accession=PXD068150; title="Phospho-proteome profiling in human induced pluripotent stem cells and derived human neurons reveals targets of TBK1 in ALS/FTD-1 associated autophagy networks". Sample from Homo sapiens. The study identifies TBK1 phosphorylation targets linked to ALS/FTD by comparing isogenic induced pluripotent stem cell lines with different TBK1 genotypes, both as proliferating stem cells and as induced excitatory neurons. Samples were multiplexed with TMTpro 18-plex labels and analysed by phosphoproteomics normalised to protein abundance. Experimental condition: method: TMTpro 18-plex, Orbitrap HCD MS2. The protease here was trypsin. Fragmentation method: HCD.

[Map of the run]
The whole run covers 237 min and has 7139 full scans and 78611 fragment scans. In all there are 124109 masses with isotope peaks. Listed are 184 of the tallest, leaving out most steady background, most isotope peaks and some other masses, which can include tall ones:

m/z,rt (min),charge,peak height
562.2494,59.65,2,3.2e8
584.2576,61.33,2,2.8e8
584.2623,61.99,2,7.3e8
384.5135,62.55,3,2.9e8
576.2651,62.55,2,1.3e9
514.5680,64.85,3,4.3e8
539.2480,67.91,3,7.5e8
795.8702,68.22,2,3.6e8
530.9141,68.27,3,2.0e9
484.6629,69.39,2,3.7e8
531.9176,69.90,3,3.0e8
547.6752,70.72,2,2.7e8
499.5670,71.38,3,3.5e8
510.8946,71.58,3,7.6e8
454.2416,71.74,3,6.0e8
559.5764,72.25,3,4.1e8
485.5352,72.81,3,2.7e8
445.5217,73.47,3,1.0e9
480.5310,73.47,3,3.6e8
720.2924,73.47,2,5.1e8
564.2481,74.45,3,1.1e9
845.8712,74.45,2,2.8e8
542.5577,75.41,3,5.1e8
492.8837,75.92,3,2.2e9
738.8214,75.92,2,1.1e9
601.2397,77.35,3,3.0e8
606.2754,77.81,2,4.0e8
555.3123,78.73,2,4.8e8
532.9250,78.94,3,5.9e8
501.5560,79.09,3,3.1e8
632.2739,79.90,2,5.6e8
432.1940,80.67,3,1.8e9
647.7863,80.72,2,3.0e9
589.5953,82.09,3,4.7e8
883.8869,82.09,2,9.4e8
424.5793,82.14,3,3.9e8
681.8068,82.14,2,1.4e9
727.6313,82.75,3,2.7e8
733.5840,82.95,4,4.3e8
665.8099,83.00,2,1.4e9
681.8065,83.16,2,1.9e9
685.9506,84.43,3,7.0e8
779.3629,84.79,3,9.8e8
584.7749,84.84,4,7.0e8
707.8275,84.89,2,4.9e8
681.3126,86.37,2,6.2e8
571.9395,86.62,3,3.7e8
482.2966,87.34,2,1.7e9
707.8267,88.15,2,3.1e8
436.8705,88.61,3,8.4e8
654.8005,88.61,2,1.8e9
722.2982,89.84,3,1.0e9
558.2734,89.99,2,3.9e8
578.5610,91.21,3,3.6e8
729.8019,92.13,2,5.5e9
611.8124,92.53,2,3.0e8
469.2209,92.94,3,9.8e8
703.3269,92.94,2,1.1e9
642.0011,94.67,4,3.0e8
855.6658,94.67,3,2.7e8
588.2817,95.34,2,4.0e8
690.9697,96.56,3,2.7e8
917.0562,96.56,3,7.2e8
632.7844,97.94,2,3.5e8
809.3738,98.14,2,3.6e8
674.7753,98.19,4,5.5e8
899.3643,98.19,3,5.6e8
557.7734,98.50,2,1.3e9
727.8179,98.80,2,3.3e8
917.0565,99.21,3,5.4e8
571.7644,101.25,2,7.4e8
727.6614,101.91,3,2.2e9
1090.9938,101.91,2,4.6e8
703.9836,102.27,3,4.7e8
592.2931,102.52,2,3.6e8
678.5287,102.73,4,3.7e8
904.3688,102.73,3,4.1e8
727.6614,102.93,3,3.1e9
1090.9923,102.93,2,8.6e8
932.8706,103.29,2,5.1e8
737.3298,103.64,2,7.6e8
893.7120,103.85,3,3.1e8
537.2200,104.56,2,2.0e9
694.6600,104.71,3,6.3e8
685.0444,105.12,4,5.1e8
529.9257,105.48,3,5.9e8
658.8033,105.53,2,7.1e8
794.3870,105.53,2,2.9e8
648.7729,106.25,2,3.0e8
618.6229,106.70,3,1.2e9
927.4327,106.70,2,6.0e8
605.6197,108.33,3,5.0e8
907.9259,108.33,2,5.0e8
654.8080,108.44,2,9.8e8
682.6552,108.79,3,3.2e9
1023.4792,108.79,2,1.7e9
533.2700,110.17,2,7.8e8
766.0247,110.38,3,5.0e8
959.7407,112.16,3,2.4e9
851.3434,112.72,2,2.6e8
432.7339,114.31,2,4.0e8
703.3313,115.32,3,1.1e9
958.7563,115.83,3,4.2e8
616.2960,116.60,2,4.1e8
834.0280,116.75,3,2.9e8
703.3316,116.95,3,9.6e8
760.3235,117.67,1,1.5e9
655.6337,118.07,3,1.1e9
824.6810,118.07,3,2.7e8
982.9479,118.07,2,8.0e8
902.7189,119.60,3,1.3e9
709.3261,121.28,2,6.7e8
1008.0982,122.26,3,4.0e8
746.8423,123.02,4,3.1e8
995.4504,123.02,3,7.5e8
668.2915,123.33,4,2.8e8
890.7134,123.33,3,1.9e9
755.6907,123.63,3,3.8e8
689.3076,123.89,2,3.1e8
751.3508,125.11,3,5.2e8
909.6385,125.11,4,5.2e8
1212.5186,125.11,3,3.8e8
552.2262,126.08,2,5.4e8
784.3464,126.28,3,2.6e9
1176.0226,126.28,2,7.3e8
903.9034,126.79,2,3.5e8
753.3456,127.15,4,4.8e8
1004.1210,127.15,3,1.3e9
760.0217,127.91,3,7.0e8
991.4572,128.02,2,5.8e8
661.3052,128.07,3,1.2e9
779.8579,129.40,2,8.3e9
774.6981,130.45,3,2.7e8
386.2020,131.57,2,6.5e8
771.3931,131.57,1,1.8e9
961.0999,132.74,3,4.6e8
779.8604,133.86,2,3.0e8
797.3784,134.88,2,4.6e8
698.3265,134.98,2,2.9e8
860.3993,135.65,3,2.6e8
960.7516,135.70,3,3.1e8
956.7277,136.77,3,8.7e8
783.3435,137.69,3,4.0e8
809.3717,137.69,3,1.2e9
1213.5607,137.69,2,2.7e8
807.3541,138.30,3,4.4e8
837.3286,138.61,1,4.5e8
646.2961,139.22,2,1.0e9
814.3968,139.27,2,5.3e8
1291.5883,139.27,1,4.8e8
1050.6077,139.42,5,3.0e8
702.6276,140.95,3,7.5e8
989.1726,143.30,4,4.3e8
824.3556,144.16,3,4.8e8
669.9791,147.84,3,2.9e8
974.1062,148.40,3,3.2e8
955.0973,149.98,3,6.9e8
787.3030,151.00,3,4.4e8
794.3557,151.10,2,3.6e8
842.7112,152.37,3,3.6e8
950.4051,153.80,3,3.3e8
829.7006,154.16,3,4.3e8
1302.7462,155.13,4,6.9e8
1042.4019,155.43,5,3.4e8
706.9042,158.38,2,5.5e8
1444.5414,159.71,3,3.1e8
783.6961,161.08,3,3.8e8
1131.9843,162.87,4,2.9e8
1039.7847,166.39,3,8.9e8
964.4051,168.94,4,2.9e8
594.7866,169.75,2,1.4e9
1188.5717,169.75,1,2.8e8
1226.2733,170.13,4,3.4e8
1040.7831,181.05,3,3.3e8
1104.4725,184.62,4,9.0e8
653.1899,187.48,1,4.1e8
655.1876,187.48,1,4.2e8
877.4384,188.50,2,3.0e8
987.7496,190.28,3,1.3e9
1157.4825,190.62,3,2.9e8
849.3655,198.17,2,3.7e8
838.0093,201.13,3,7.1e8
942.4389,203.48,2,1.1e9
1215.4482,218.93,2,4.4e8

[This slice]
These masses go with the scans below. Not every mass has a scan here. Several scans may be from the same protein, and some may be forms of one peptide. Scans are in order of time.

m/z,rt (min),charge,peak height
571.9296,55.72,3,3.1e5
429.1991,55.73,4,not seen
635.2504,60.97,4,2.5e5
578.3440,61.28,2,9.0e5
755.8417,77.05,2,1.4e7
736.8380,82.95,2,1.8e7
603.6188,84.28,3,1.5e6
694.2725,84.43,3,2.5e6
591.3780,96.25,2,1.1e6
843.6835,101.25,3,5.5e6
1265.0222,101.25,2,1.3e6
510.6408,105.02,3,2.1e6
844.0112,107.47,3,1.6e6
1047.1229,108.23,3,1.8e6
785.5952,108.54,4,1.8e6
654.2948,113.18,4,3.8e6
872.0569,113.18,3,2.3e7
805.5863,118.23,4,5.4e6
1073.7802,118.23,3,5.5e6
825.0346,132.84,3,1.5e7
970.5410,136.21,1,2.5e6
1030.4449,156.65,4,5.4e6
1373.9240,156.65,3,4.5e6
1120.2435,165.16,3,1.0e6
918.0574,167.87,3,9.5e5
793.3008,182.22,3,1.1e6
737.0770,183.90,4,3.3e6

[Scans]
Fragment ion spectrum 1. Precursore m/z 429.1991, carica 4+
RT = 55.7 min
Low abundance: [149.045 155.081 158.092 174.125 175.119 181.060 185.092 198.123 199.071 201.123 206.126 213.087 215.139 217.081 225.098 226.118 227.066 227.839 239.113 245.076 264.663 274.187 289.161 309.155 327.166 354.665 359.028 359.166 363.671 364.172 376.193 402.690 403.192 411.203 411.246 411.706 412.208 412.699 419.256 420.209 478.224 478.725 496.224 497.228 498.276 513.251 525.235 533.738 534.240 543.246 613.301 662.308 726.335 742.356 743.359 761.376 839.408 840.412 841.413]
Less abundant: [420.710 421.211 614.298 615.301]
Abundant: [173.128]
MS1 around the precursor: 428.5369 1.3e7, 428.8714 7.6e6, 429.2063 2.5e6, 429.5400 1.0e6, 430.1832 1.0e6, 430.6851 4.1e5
Top hit: (+304.21)-NHEGDEDDSHVR
Posterior probability: 90%
Other possibilities: none close
Fragment matches: {"158.092": "y1-NH3", "175.119": "y1", "206.126": "y3++", "274.187": "y2", "411.246": "y3", "419.256": "b1", "498.276": "y4", "613.301": "y5"}

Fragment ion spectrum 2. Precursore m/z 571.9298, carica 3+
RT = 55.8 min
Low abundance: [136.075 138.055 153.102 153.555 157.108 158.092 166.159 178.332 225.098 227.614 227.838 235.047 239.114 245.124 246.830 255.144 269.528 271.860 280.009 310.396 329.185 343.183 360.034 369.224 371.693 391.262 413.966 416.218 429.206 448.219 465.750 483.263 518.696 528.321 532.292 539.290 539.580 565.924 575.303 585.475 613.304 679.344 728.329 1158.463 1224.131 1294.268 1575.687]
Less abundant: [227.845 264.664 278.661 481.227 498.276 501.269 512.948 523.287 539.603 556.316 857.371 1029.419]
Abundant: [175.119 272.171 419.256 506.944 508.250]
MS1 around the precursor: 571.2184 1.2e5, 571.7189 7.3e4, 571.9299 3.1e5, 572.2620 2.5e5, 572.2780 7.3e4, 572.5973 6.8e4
The same neutral mass as scan 1, in a different charge state and at about the same time. Recurring here: that scan's b1, y1, y4 and y5.
Top hit: (+304.21)-NHEGDEDDSHVR
Posterior probability: 99%
Other possibilities: none close
Fragment matches: {"157.108": "y1-H2O", "158.092": "y1-NH3", "175.119": "y1", "278.661": "b2++", "343.183": "b3++", "371.693": "b4++", "391.262": "a1", "419.256": "b1", "429.206": "b5++", "498.276": "y4", "528.321": "a2", "539.290": "b2-NH3", "556.316": "b2", "565.924": "precursor-H2O+++", "613.304": "y5", "728.329": "y6", "857.371": "y7", "1029.419": "y9", "1158.463": "y10"}

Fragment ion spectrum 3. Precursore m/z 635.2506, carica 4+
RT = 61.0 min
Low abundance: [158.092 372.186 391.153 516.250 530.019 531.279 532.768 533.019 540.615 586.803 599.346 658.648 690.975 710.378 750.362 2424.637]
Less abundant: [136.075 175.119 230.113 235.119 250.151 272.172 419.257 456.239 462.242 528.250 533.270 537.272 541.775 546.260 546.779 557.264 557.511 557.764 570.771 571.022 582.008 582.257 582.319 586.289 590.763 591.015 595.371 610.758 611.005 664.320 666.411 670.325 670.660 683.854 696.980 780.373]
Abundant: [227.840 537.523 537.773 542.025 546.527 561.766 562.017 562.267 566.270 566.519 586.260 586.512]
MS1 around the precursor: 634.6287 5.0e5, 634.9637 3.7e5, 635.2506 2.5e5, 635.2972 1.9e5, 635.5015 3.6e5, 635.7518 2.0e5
Top hit: (+304.21)-NYQHS(+79.97)RS(+79.97)RS(+79.97)PHS(+79.97)SQSR
Posterior probability: 35%
Other possibilities: (+304.21)-NYQHS(+79.97)RS(+79.97)RS(+79.97)PHSSQS(+79.97)R (prob. 30%); (+304.21)-NYQHS(+79.97)RS(+79.97)RS(+79.97)PHSS(+79.97)QSR (prob. 20%)
The site of the modification is ambiguous.
Fragment matches, taking the likeliest candidate: {"136.075": "imm Y", "158.092": "y1-NH3", "175.119": "y1", "391.153": "y6++", "419.257": "b1", "546.260": "y5-H3PO4", "582.319": "b2", "610.758": "precursor-H3PO4++++", "611.005": "precursor-H3PO4++++ M+1", "710.378": "b3", "780.373": "y7-H3PO4"}

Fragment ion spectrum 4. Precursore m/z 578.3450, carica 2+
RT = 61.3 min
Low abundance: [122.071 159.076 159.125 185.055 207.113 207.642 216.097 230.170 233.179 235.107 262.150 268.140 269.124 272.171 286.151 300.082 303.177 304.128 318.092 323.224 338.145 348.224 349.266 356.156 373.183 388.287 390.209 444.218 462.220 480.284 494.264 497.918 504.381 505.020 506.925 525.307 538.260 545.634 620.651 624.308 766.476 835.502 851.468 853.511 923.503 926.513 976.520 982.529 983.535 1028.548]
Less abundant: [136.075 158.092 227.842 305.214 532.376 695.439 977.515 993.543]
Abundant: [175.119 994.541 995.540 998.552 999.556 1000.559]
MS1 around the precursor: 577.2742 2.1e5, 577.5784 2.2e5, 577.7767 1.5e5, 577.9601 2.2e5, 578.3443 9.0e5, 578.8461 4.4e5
Top hit: (+304.21)-KVYASQR
Posterior probability: 50%
Other possibilities: K(+304.21)VYASQR (prob. 25%)
The site of the modification is ambiguous.
Fragment matches, taking the likeliest candidate: {"136.075": "imm Y", "158.092": "y1-NH3", "175.119": "y1", "286.151": "y2-NH3", "303.177": "y2", "305.214": "whole tag", "373.183": "y3-NH3", "390.209": "y3", "444.218": "y4-NH3", "504.381": "a2", "532.376": "b2", "624.308": "y5", "695.439": "b3", "766.476": "b4", "835.502": "b5-H2O", "853.511": "b5"}

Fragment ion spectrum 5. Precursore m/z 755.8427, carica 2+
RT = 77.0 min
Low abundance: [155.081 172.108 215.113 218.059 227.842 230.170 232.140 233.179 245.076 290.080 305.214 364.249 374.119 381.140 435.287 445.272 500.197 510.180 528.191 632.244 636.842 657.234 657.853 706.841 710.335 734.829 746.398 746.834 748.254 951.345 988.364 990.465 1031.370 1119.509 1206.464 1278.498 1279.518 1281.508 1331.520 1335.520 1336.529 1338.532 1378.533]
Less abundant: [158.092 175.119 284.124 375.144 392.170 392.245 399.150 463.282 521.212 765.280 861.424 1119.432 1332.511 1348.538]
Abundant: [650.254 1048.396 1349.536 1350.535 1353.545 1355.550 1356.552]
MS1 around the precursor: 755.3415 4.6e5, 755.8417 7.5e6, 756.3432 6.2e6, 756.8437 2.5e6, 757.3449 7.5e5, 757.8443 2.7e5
Top hit: (+304.21)-SAPGEDEEC(+57.02)GR
Posterior probability: 99%
Other possibilities: none close
Fragment matches: {"155.081": "internal PG", "158.092": "y1-NH3", "175.119": "y1", "215.113": "y2-NH3", "218.059": "internal C(+57.02)G", "232.140": "y2", "245.076": "internal ED", "284.124": "internal PGE", "290.080": "internal EC(+57.02)", "305.214": "whole tag", "364.249": "a1", "374.119": "internal EDE", "375.144": "y3-NH3", "392.170": "y3", "392.245": "b1", "399.150": "internal PGED", "435.287": "a2", "445.272": "b2-H2O", "463.282": "b2", "521.212": "y4", "528.191": "internal PGEDE", "632.244": "y5-H2O", "650.254": "y5", "657.234": "internal PGEDEE", "746.398": "b5", "746.834": "precursor-H2O++", "748.254": "y6-NH3", "765.280": "y6", "861.424": "b6", "951.345": "y8", "990.465": "b7", "1031.370": "y9-NH3", "1048.396": "y9", "1119.432": "y10", "1119.509": "b8"}

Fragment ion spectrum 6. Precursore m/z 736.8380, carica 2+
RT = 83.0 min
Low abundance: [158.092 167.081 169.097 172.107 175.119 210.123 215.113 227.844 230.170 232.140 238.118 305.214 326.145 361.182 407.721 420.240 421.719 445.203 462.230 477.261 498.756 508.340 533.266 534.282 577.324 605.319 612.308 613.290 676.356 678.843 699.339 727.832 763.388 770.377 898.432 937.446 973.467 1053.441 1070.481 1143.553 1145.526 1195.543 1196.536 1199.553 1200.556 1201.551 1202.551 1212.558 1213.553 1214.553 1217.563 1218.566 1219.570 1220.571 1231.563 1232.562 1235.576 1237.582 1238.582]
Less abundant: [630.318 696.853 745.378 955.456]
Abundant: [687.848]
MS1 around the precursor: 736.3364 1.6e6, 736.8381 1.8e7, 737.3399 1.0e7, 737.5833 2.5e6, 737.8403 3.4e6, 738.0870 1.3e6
Top hit: (+304.21)-DGGAAS(+79.97)PATEGR
Posterior probability: 99%
Other possibilities: none close
Fragment matches: {"158.092": "y1-NH3", "169.097": "internal PA", "175.119": "y1", "215.113": "y2-NH3", "232.140": "y2", "305.214": "whole tag", "361.182": "y3", "420.240": "b1", "445.203": "y4-NH3", "462.230": "y4", "477.261": "b2", "533.266": "y5", "534.282": "b3", "577.324": "a4", "605.319": "b4", "612.308": "y6-H2O", "613.290": "y6-NH3", "630.318": "y6", "676.356": "b5", "687.848": "precursor-H3PO4++", "699.339": "y7-H3PO4", "727.832": "precursor-H2O++", "745.378": "b6-H3PO4", "770.377": "y8-H3PO4", "898.432": "y10-H3PO4", "955.456": "y11-H3PO4", "1053.441": "y11", "1143.553": "b10-H3PO4"}

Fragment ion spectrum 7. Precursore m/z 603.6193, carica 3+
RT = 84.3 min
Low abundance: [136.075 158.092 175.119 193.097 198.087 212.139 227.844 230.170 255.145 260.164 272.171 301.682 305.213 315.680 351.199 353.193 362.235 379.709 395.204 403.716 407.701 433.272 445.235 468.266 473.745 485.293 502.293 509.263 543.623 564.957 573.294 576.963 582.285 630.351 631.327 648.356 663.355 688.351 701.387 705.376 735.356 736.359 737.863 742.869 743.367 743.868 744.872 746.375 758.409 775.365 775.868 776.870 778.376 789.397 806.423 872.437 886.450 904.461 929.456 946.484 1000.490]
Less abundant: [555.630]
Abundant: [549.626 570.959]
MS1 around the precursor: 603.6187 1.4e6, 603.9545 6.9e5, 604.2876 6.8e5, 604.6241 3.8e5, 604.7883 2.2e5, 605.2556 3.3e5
Top hit: (+304.21)-GAS(+79.97)QAGM(+15.99)TGYGRPR
Posterior probability: 99%
Other possibilities: none close
Fragment matches: {"136.075": "imm Y", "158.092": "y1-NH3", "175.119": "y1", "255.145": "y2-NH3", "272.171": "y2", "305.213": "whole tag", "353.193": "y6++", "362.235": "b1", "395.204": "y7-NH3++", "403.716": "y7++", "433.272": "b2", "468.266": "y4-NH3", "485.293": "y4", "502.293": "b3-H3PO4", "570.959": "precursor-H3PO4+++", "582.285": "precursor-CH4SO+++", "630.351": "b4-H3PO4", "631.327": "y5-NH3", "648.356": "y5", "688.351": "y6-NH3", "701.387": "b5-H3PO4", "705.376": "y6", "758.409": "b6-H3PO4", "789.397": "y7-NH3", "806.423": "y7", "946.484": "y9-CH4SO"}

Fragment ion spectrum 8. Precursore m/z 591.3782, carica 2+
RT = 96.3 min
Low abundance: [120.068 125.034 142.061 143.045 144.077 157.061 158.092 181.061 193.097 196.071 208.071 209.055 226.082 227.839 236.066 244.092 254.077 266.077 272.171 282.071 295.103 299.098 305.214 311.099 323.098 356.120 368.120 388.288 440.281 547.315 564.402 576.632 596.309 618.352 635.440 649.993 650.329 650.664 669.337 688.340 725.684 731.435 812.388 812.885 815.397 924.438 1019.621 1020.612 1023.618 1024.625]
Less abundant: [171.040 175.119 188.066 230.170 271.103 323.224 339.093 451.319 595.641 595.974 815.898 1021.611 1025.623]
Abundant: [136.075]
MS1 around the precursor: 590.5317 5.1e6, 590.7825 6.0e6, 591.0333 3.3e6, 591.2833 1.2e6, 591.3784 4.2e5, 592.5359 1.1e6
Top hit: (+304.21)-GGGAALK(+304.21)
Posterior probability: 90%
Other possibilities: none close
Fragment matches: {"305.214": "whole tag", "451.319": "y1", "547.315": "b4", "564.402": "y2", "618.352": "b5", "635.440": "y3", "731.435": "b6"}

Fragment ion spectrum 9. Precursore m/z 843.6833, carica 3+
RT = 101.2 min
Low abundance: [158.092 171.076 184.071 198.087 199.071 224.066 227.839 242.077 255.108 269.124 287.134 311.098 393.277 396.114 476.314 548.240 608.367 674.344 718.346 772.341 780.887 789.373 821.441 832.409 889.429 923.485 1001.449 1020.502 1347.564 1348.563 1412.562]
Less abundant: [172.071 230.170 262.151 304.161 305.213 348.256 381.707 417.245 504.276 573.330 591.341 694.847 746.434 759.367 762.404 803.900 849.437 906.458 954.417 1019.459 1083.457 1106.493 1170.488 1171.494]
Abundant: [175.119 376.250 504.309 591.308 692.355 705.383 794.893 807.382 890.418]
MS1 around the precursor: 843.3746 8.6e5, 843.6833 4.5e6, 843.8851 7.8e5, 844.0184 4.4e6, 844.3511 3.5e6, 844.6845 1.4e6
Top hit: (+304.21)-AQSNGSGNGS(+79.97)DSEM(+15.99)DTSSLER
Posterior probability: 90%
Other possibilities: (+304.21)-AQSNGSGNGSDS(+79.97)EM(+15.99)DTSSLER (prob. 5%)
The site of the modification is ambiguous.
Fragment matches, taking the likeliest candidate: {"158.092": "y1-NH3", "172.071": "internal NG", "175.119": "y1", "287.134": "y2-NH3", "304.161": "y2", "305.213": "whole tag", "348.256": "a1", "376.250": "b1", "417.245": "y3", "476.314": "a2", "504.276": "y4", "504.309": "b2", "573.330": "b3-H2O", "591.308": "y5", "591.341": "b3", "674.344": "y6-H2O", "692.355": "y6", "705.383": "b4", "762.404": "b5", "789.373": "y7-H2O", "807.382": "y7", "821.441": "a6", "832.409": "b6-NH3", "849.437": "b6", "889.429": "b7-NH3", "890.418": "y8-CH4SO", "906.458": "b7", "954.417": "y8", "1019.459": "y9-CH4SO", "1020.502": "b8", "1083.457": "y9", "1106.493": "y10-CH4SO", "1170.488": "y10", "1171.494": "y10 M+1"}

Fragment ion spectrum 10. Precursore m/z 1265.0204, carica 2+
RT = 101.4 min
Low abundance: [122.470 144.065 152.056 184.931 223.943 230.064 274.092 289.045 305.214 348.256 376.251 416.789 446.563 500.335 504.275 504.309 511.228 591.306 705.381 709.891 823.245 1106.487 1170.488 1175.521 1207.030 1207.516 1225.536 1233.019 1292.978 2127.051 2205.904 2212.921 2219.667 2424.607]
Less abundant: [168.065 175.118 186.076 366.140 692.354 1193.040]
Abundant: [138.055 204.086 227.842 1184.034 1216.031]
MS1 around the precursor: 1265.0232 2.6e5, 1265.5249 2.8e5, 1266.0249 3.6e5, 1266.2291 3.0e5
Same neutral mass as scan 9, in a different charge state and at about the same time. A modification may sit on another residue here, which would move the fragments between the two sites. The peaks in common include that scan's b1, b2, b4, y1, y4, y5, y6 and y10.
Top hit: (+304.21)-AQSNGS(+79.97)GNGSDSEM(+15.99)DTSSLER
Posterior probability: 70%
Other possibilities: (+304.21)-AQSNGSGNGS(+79.97)DSEM(+15.99)DTSSLER (prob. 15%)
The site of the modification is ambiguous.
Fragment matches, taking the likeliest candidate: {"175.118": "y1", "305.214": "whole tag", "348.256": "a1", "376.251": "b1", "504.275": "y4", "504.309": "b2", "591.306": "y5", "692.354": "y6", "705.381": "b4", "1106.487": "y10-CH4SO", "1170.488": "y10", "1216.031": "precursor-H3PO4++", "1233.019": "precursor-CH4SO++"}

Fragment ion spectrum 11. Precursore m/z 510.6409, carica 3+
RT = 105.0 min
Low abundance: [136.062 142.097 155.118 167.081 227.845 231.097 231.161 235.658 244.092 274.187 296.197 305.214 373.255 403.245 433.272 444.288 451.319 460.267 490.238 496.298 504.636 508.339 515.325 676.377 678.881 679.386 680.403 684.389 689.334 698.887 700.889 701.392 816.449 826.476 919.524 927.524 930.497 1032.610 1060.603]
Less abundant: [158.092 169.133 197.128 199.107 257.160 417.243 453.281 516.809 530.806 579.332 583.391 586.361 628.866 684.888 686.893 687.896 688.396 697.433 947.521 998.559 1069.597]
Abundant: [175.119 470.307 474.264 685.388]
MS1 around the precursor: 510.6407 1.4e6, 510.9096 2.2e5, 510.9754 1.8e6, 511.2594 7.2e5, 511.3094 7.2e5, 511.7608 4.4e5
Top hit: (+304.21)-RAATENIPVVR
Posterior probability: 99%
Other possibilities: none close
Fragment matches: {"158.092": "y1-NH3", "169.133": "internal PV-CO", "175.119": "y1", "197.128": "internal PV", "231.097": "internal TE", "231.161": "b1++", "235.658": "y4++", "244.092": "internal EN", "257.160": "y2-NH3", "274.187": "y2", "296.197": "internal PVV", "305.214": "whole tag", "373.255": "y3", "417.243": "b5++", "453.281": "y4-NH3", "470.307": "y4", "474.264": "b6++", "504.636": "precursor-H2O+++", "515.325": "b2-NH3", "530.806": "b7++", "579.332": "b8++", "583.391": "y5", "586.361": "b3-NH3", "628.866": "b9++", "680.403": "y6-NH3", "697.433": "y6", "816.449": "b5-NH3", "826.476": "y7", "919.524": "a6", "927.524": "y8", "930.497": "b6-NH3", "947.521": "b6", "998.559": "y9", "1032.610": "a7", "1060.603": "b7", "1069.597": "y10"}

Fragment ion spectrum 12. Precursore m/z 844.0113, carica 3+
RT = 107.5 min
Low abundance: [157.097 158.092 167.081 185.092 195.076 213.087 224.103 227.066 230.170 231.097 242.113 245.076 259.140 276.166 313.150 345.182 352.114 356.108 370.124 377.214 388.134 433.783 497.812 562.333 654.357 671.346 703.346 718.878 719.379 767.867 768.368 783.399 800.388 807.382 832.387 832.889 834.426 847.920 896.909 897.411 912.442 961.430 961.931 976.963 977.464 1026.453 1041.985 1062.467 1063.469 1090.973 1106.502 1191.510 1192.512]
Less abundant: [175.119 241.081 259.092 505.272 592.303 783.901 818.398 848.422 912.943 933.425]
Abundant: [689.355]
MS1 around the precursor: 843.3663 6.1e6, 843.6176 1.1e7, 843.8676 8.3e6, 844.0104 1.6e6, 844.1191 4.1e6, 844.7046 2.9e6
Top hit: (+304.21)-AQSNGS(+79.97)GN(+0.98)GSDSEM(+15.99)DTSSLER
Posterior probability: 30%
Other possibilities: (+304.21)-AQSN(+0.98)GS(+79.97)GNGSDSEM(+15.99)DTSSLER (prob. 15%)
Fragment matches, taking the likeliest candidate: {"158.092": "y1-NH3", "175.119": "y1", "807.382": "y7", "1106.502": "y10-CH4SO"}

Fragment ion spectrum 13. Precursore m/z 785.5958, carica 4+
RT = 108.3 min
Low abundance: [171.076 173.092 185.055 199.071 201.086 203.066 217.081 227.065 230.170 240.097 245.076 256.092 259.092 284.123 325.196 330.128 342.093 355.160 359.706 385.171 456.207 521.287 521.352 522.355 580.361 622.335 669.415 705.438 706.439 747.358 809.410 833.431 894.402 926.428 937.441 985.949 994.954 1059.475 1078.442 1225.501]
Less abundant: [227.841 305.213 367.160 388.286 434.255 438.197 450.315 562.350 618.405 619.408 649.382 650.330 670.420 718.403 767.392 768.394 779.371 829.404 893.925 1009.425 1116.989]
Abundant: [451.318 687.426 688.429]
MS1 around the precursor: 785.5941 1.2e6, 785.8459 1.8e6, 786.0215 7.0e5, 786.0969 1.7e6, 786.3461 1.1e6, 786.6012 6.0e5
Top hit: (+304.21)-ESEEDDSEK(+304.21)ESDEDC(+57.02)S(+79.97)EK(+304.21)
Posterior probability: 99%
Other possibilities: none close
Fragment matches: {"305.213": "whole tag", "325.196": "y3-H3PO4++", "434.255": "b1", "451.318": "y1", "521.287": "b2", "562.350": "y2-H2O", "580.361": "y2", "622.335": "a3", "649.382": "y3-H3PO4", "650.330": "b3", "747.358": "y3", "779.371": "b4", "809.410": "y4-H3PO4", "829.404": "b9++", "893.925": "b10++", "894.402": "b5", "937.441": "b11++", "985.949": "b12-H2O++", "994.954": "b12++", "1009.425": "b6", "1059.475": "b13++", "1078.442": "b7-H2O", "1116.989": "b14++", "1225.501": "b8"}

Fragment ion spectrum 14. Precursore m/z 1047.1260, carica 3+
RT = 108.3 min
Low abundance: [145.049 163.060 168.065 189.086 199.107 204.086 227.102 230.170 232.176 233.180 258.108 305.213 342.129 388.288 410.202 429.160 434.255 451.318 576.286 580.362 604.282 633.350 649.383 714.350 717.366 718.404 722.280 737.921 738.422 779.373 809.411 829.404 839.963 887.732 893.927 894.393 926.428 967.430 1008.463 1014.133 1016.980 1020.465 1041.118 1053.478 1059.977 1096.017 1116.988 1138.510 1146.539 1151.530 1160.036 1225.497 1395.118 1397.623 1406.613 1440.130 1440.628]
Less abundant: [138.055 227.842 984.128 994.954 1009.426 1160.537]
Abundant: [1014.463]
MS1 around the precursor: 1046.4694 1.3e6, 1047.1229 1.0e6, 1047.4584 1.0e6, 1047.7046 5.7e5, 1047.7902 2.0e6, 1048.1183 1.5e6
Same neutral mass as scan 13, in a different charge state and at about the same time. Recurring here: that scan's b6, b8, b9++, b10++, b12++, b14++, y1 and y2.
Top hit: (+304.21)-ESEEDDSEK(+304.21)ESDEDC(+57.02)S(+79.97)EK(+304.21)
Posterior probability: 99%
Other possibilities: none close
Fragment matches: {"305.213": "whole tag", "434.255": "b1", "451.318": "y1", "580.362": "y2", "649.383": "y3-H3PO4", "779.373": "b4", "809.411": "y4-H3PO4", "829.404": "b9++", "893.927": "b10++", "894.393": "b5", "994.954": "b12++", "1009.426": "b6", "1014.463": "precursor-H3PO4+++", "1016.980": "y12-H3PO4++", "1041.118": "precursor-H2O+++", "1053.478": "y6-H3PO4", "1116.988": "b14++", "1225.497": "b8"}

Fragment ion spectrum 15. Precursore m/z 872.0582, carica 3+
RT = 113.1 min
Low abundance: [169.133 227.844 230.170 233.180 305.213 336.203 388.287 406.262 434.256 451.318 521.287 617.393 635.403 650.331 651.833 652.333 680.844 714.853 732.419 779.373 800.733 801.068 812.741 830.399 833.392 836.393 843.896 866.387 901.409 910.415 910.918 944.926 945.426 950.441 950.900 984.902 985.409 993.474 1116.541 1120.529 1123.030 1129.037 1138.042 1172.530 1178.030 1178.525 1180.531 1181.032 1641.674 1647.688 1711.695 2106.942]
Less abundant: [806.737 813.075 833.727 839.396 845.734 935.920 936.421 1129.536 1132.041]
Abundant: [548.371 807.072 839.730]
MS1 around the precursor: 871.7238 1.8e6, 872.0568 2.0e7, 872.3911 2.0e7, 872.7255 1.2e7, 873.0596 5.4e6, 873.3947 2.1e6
Top hit: (+304.21)-ESEEGNPVRGS(+79.97)EEDS(+79.97)PK(+304.21)
Posterior probability: 99%
Other possibilities: none close
Fragment matches: {"305.213": "whole tag", "406.262": "a1", "434.256": "b1", "451.318": "y1", "521.287": "b2", "548.371": "y2", "617.393": "y3-H3PO4", "650.331": "b3", "651.833": "b9++", "652.333": "b9++ M+1", "714.853": "b11-H3PO4++", "732.419": "y4-H3PO4", "779.373": "b4", "830.399": "y4", "836.393": "b5", "839.396": "precursor-H3PO4+++", "839.730": "precursor-H3PO4+++ M+1", "843.896": "b13-H3PO4++", "866.387": "precursor-NH3+++", "901.409": "b14-H3PO4++", "950.441": "b6", "984.902": "b15-H3PO4++", "1129.536": "b8-NH3", "1647.688": "y11-NH3"}

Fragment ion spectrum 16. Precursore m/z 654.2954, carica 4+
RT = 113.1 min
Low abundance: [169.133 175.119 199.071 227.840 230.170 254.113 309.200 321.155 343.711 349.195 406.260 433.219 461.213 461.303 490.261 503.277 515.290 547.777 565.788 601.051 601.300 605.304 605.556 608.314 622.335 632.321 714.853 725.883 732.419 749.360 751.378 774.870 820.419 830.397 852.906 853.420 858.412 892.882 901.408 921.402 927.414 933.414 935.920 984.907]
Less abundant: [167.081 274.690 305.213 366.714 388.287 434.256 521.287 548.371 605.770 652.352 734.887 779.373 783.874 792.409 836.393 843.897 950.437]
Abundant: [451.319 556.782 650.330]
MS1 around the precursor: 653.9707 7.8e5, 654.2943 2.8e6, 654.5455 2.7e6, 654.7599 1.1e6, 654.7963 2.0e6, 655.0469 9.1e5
The same neutral mass as scan 15, in a different charge state and at about the same time. The peaks in common include that scan's b2, b3, b4, b5, b6, y1, y2 and y4.
Top hit: (+304.21)-ESEEGNPVRGS(+79.97)EEDS(+79.97)PK(+304.21)
Posterior probability: 99%
Other possibilities: none close
Fragment matches: {"274.690": "y2++", "305.213": "whole tag", "309.200": "y3-H3PO4++", "366.714": "y4-H3PO4++", "406.260": "a1", "434.256": "b1", "451.319": "y1", "503.277": "b2-H2O", "521.287": "b2", "548.371": "y2", "622.335": "a3", "632.321": "b3-H2O", "650.330": "b3", "714.853": "b11-H3PO4++", "732.419": "y4-H3PO4", "751.378": "a4", "779.373": "b4", "783.874": "y11-H3PO4++", "830.397": "y4", "836.393": "b5", "843.897": "b13-H3PO4++", "892.882": "b13++", "901.408": "b14-H3PO4++", "933.414": "b6-NH3", "950.437": "b6", "984.907": "b15-H3PO4++"}

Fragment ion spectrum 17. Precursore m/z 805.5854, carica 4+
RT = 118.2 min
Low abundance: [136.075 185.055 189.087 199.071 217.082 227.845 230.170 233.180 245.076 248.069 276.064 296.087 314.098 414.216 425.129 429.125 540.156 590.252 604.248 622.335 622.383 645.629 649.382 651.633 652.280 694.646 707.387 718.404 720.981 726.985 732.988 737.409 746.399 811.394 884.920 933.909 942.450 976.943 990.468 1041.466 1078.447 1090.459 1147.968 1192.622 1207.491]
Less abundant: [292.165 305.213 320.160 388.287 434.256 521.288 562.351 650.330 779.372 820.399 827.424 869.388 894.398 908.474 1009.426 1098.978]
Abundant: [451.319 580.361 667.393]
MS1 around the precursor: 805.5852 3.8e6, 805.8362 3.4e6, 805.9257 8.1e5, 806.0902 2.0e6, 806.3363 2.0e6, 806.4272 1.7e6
Relative to scan 14, the neutral mass is about 79.96 Da heavier. Recurring here: that scan's b1, b4, b5, b6, y1 and y2. Shifted by that mass, divided by the ion's charge: that scan's b9++ to 869.388, b10++ to 933.909.
Top hit: (+304.21)-ESEEDDS(+79.97)EK(+304.21)ES(+79.97)DEDC(+57.02)SEK(+304.21)
Posterior probability: 99%
Other possibilities: none close
Fragment matches: {"189.087": "internal SE-CO", "199.071": "internal SE-H2O", "217.082": "internal SE", "245.076": "internal ED", "248.069": "internal C(+57.02)S", "276.064": "internal DC(+57.02)", "305.213": "whole tag", "414.216": "y4++", "434.256": "b1", "451.319": "y1", "521.288": "b2", "562.351": "y2-H2O", "580.361": "y2", "622.335": "a3", "649.382": "y3-H2O", "650.330": "b3", "667.393": "y3", "779.372": "b4", "820.399": "b9-H3PO4++", "827.424": "y4", "869.388": "b9++", "884.920": "b10-H3PO4++", "894.398": "b5", "933.909": "b10++", "942.450": "y5", "1009.426": "b6", "1078.447": "b7-H3PO4", "1090.459": "b13-H3PO4++", "1147.968": "b14-H3PO4++", "1207.491": "b8-H3PO4"}

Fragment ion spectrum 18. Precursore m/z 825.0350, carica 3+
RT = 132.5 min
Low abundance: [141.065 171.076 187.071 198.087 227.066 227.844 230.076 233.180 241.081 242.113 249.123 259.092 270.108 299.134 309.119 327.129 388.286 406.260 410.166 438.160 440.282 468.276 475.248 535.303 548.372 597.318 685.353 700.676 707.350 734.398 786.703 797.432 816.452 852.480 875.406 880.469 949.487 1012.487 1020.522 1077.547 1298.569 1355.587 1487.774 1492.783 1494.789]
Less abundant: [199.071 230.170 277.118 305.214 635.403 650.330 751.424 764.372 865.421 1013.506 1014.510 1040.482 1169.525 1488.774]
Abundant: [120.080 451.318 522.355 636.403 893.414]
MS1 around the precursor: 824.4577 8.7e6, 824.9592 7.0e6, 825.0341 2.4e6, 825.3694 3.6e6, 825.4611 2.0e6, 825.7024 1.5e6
Top hit: (+304.21)-TEDGGEFEEGAS(+79.97)EN(+0.98)NAK(+304.21)
Posterior probability: 80%
Other possibilities: (+304.21)-TEDGGEFEEGAS(+79.97)ENN(+0.98)AK(+304.21) (prob. 10%)
Fragment matches, taking the likeliest candidate: {"120.080": "imm F", "187.071": "internal GE", "230.076": "internal N(+0.98)N", "241.081": "internal EE-H2O", "249.123": "internal EF-CO", "259.092": "internal EE", "277.118": "internal EF", "305.214": "whole tag", "406.260": "b1", "451.318": "y1", "475.248": "y6-H3PO4++", "522.355": "y2", "535.303": "b2", "636.403": "y3", "650.330": "b3", "707.350": "b4", "734.398": "y4-NH3", "751.424": "y4", "764.372": "b5", "865.421": "a6", "875.406": "b6-H2O", "880.469": "y5", "893.414": "b6", "949.487": "y6-H3PO4", "1012.487": "a7", "1020.522": "y7-H3PO4", "1040.482": "b7", "1077.547": "y8-H3PO4", "1169.525": "b8", "1298.569": "b9", "1355.587": "b10"}

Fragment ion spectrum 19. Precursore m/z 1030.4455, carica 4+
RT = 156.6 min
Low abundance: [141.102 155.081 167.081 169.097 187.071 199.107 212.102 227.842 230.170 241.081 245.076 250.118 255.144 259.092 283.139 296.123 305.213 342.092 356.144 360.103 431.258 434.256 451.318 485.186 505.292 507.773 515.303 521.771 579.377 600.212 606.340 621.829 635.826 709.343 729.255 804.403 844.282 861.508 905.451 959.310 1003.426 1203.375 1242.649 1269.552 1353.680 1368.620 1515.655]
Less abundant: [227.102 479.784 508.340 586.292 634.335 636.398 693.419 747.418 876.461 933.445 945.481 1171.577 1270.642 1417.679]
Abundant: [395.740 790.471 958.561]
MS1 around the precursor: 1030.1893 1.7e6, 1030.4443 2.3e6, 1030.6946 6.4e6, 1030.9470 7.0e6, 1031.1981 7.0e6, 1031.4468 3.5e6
Top hit: (+304.21)-EAELES(+79.97)PEVM(+15.99)PEEEDEDDEDGGEEAPAPGGAGK(+304.21)
Posterior probability: 99%
Other possibilities: none close
Fragment matches: {"141.102": "internal AP-CO", "155.081": "internal PG", "169.097": "internal AP", "187.071": "internal GE", "199.107": "internal PE-CO", "212.102": "internal PGG", "227.102": "internal PE", "241.081": "internal EE-H2O", "245.076": "internal ED", "259.092": "internal EE", "283.139": "internal APGG", "305.213": "whole tag", "342.092": "internal DED-H2O", "356.144": "internal PEE", "360.103": "internal DED", "395.740": "y6++", "431.258": "y7++", "434.256": "b1", "451.318": "y1", "479.784": "y8++", "485.186": "internal PEEE", "505.292": "b2", "508.340": "y2", "515.303": "y9++", "579.377": "y3", "600.212": "internal PEEED", "606.340": "a3", "634.335": "b3", "635.826": "y11-NH3++", "636.398": "y4", "693.419": "y5", "729.255": "internal PEEEDE", "747.418": "b4", "790.471": "y6", "861.508": "y7", "876.461": "b5", "945.481": "b6-H3PO4", "958.561": "y8", "1171.577": "b8-H3PO4", "1269.552": "b8", "1270.642": "b9-H3PO4", "1368.620": "b9", "1417.679": "b10-H3PO4", "1515.655": "b10"}

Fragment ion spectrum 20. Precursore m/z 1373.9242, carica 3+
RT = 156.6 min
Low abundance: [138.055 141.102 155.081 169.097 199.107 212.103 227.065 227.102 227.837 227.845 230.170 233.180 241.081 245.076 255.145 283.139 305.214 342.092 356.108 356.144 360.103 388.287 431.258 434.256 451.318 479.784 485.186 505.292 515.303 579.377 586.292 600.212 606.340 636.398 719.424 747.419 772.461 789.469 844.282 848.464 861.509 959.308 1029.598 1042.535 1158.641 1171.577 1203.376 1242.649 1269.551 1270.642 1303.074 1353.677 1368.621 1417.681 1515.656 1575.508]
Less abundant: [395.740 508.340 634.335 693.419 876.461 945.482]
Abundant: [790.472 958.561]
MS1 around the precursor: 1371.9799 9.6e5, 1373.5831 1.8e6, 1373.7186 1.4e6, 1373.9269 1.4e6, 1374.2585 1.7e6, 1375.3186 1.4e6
Top hit: (+304.21)-EAELES(+79.97)PEVM(+15.99)PEEEDEDDEDGGEEAPAPGGAGK(+304.21) via the M+1 peak
Posterior probability: 99%
Other possibilities: none close
Fragment matches: {"141.102": "internal AP-CO", "155.081": "internal PG", "169.097": "internal AP", "199.107": "internal PE-CO", "212.103": "internal PGG", "227.065": "internal ED-H2O", "227.102": "internal PE", "245.076": "internal ED", "283.139": "internal APGG", "305.214": "whole tag", "342.092": "internal DED-H2O", "356.144": "internal PEE", "360.103": "internal DED", "395.740": "y6++", "431.258": "y7++", "434.256": "b1", "451.318": "y1", "479.784": "y8++", "485.186": "internal PEEE", "505.292": "b2", "508.340": "y2", "515.303": "y9++", "579.377": "y3", "600.212": "internal PEEED", "606.340": "a3", "634.335": "b3", "636.398": "y4", "693.419": "y5", "719.424": "a4", "747.419": "b4", "790.472": "y6", "848.464": "a5", "861.509": "y7", "876.461": "b5", "945.482": "b6-H3PO4", "958.561": "y8", "1029.598": "y9", "1042.535": "b7-H3PO4", "1158.641": "y10", "1171.577": "b8-H3PO4", "1269.551": "b8", "1270.642": "b9-H3PO4", "1368.621": "b9", "1417.681": "b10-H3PO4", "1515.656": "b10"}

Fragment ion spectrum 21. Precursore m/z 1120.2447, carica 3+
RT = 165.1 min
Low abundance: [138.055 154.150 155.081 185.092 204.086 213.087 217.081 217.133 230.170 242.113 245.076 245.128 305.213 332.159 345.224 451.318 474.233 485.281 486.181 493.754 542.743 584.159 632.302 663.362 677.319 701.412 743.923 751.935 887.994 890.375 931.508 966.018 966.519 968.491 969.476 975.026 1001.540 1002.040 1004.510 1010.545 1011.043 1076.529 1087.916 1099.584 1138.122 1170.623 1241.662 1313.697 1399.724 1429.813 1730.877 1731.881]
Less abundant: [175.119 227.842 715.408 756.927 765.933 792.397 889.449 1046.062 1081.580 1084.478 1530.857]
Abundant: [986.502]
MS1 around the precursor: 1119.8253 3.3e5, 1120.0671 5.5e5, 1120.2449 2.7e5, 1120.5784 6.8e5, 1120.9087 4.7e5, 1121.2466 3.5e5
Top hit: (+304.21)-SK(+304.21)VSSSSGTTPFSSAAALPPGSYAS(+79.97)LGR
Posterior probability: 90%
Other possibilities: (+304.21)-SK(+304.21)VSSSSGTTPFSSAAALPPGS(+79.97)YASLGR (prob. 5%)
The site of the modification is ambiguous.
Fragment matches, taking the likeliest candidate: {"155.081": "internal PG", "175.119": "y1", "217.133": "internal PF-CO", "242.113": "internal PGS", "245.128": "internal PF", "305.213": "whole tag", "332.159": "internal PFS", "345.224": "y3", "485.281": "y5-H3PO4", "493.754": "y10-H3PO4++", "542.743": "y10++", "715.408": "b9++", "756.927": "b10-H2O++", "765.933": "b10++", "792.397": "y8-H3PO4", "887.994": "b12++", "889.449": "y9-H3PO4", "890.375": "y8", "931.508": "b13++", "966.018": "b14-H2O++", "966.519": "b14-NH3++", "975.026": "b14++", "986.502": "y10-H3PO4", "1001.540": "b15-H2O++", "1002.040": "b15-H2O++ M+1", "1010.545": "b15++", "1011.043": "b15++ M+1", "1046.062": "b16++", "1081.580": "b17++", "1084.478": "y10", "1099.584": "y11-H3PO4", "1138.122": "b18++", "1170.623": "y12-H3PO4", "1241.662": "y13-H3PO4", "1399.724": "y15-H3PO4", "1429.813": "b9", "1530.857": "b10", "1730.877": "y18-H3PO4", "1731.881": "y18-H3PO4 M+1"}

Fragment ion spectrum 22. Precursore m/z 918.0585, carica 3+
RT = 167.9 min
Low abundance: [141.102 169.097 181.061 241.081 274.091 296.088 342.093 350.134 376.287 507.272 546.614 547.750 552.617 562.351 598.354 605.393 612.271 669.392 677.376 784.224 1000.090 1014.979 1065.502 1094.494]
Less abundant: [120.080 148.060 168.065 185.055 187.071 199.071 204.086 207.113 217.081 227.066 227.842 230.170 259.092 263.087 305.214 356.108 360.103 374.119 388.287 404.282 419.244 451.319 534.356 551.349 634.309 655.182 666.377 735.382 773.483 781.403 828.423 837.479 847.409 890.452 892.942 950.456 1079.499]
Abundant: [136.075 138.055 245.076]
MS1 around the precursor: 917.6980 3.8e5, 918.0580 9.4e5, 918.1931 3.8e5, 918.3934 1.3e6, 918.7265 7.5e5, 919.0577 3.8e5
Top hit: (+304.21)-VFDDES(+79.97)DEK(+304.21)EDEEYADE
Posterior probability: 99%
Other possibilities: none close
Fragment matches: {"120.080": "imm F", "136.075": "imm Y", "148.060": "y1", "245.076": "y2-H2O", "263.087": "y2", "305.214": "whole tag", "342.093": "internal DDE-H2O", "350.134": "internal YAD", "356.108": "internal EDE-H2O", "360.103": "internal DDE", "374.119": "internal EDE", "376.287": "a1", "404.282": "b1", "551.349": "b2", "666.377": "b3", "677.376": "internal DEK(+304.21)", "781.403": "b4", "828.423": "b9-H3PO4++", "892.942": "b10-H3PO4++", "950.456": "b11-H3PO4++", "1014.979": "b12-H3PO4++", "1079.499": "b13-H3PO4++", "1094.494": "b7-H3PO4"}

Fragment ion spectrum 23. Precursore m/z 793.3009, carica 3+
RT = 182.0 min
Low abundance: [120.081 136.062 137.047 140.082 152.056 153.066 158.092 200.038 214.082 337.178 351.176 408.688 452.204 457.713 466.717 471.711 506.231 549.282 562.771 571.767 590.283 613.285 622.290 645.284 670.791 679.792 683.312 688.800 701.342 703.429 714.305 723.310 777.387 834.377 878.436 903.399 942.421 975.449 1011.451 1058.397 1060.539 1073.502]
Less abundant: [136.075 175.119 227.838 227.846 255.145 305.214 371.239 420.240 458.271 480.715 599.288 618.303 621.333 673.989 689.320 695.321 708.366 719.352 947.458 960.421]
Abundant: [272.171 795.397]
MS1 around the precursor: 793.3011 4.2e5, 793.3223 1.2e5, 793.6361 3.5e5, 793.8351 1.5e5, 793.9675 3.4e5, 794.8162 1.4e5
Top hit: (+304.21)-DES(+79.97)TDS(+79.97)GLS(+79.97)M(+15.99)SSYSVPR
Posterior probability: 80%
Other possibilities: (+304.21)-DEST(+79.97)DS(+79.97)GLS(+79.97)M(+15.99)SSYSVPR (prob. 15%)
The site of the modification is ambiguous.
Fragment matches, taking the likeliest candidate: {"136.075": "imm Y", "158.092": "y1-NH3", "175.119": "y1", "255.145": "y2-NH3", "272.171": "y2", "305.214": "whole tag", "371.239": "y3", "420.240": "b1", "458.271": "y4", "506.231": "y9-H3PO4++", "549.282": "b2", "562.771": "y10-H3PO4++", "618.303": "b3-H3PO4", "621.333": "y5", "708.366": "y6", "719.352": "b4-H3PO4", "777.387": "y7-H2O", "795.397": "y7", "834.377": "b5-H3PO4", "878.436": "y8-CH4SO", "1011.451": "y9-H3PO4", "1058.397": "b7-H3PO4"}

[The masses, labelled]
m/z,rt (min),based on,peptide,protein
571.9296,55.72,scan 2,(+304.21)-NHEGDEDDSHVR,STUB1
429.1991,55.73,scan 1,(+304.21)-NHEGDEDDSHVR,STUB1
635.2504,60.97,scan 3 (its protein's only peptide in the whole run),(+304.21)-NYQHS(+79.97)RS(+79.97)RS(+79.97)PHS(+79.97)SQSR (site uncertain),SPEN (rests on one peptide)
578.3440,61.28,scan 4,(+304.21)-KVYASQR (uncertain),"RPL4, if the peptide is right"
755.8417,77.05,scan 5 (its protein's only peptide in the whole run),(+304.21)-SAPGEDEEC(+57.02)GR,SORT1 (rests on one peptide)
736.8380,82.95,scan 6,(+304.21)-DGGAAS(+79.97)PATEGR,CLASP1
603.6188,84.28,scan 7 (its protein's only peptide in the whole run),(+304.21)-GAS(+79.97)QAGM(+15.99)TGYGRPR,TAGLN (rests on one peptide)
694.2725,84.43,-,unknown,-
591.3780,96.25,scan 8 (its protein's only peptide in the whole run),(+304.21)-GGGAALK(+304.21),NSD1 (rests on one peptide)
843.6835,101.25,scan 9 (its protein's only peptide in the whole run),(+304.21)-AQSNGSGNGS(+79.97)DSEM(+15.99)DTSSLER (site uncertain),ARHGAP35 (rests on one peptide)
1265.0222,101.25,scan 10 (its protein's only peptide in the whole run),(+304.21)-AQSNGS(+79.97)GNGSDSEM(+15.99)DTSSLER (site uncertain),ARHGAP35 (rests on one peptide)
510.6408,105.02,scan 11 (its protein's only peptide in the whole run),(+304.21)-RAATENIPVVR,CDC73 (rests on one peptide)
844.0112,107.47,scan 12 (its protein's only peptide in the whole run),(+304.21)-AQSNGS(+79.97)GN(+0.98)GSDSEM(+15.99)DTSSLER (only a guess),"ARHGAP35, if the peptide is right (rests on one peptide)"
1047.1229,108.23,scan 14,(+304.21)-ESEEDDSEK(+304.21)ESDEDC(+57.02)S(+79.97)EK(+304.21),HTATSF1
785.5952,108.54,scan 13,(+304.21)-ESEEDDSEK(+304.21)ESDEDC(+57.02)S(+79.97)EK(+304.21),HTATSF1
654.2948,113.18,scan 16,(+304.21)-ESEEGNPVRGS(+79.97)EEDS(+79.97)PK(+304.21),HTATSF1
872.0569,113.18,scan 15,(+304.21)-ESEEGNPVRGS(+79.97)EEDS(+79.97)PK(+304.21),HTATSF1
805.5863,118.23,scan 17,(+304.21)-ESEEDDS(+79.97)EK(+304.21)ES(+79.97)DEDC(+57.02)SEK(+304.21),HTATSF1
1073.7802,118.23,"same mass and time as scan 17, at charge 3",(+304.21)-ESEEDDS(+79.97)EK(+304.21)ES(+79.97)DEDC(+57.02)SEK(+304.21),HTATSF1
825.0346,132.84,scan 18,(+304.21)-TEDGGEFEEGAS(+79.97)EN(+0.98)NAK(+304.21) (uncertain),HTATSF1
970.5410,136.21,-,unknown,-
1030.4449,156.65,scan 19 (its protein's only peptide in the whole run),(+304.21)-EAELES(+79.97)PEVM(+15.99)PEEEDEDDEDGGEEAPAPGGAGK(+304.21),SUGP2 (rests on one peptide)
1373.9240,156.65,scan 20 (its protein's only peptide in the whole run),(+304.21)-EAELES(+79.97)PEVM(+15.99)PEEEDEDDEDGGEEAPAPGGAGK(+304.21) via the M+1 peak,SUGP2 (rests on one peptide)
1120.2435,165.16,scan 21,(+304.21)-SK(+304.21)VSSSSGTTPFSSAAALPPGSYAS(+79.97)LGR (site uncertain),CLASP1
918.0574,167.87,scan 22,(+304.21)-VFDDES(+79.97)DEK(+304.21)EDEEYADE,HTATSF1
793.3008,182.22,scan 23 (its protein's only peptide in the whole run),(+304.21)-DES(+79.97)TDS(+79.97)GLS(+79.97)M(+15.99)SSYSVPR (site uncertain),YAP1 (rests on one peptide)
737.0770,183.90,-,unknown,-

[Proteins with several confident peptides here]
- Scans 6 and 21: 2 peptides of CLIP-associating protein 1 (CLASP1, Q7Z460). These scans cover residues 612-639 and 1218-1229 of its 1538 residues.
- Scans 13, 14, 15, 16, 17, 18 and 22: 4 peptides of 17S U2 SnRNP complex component HTATSF1 (HTATSF1, O43719). These scans cover residues 434-450, 484-500, 538-555 and 637-653 of its 755 residues.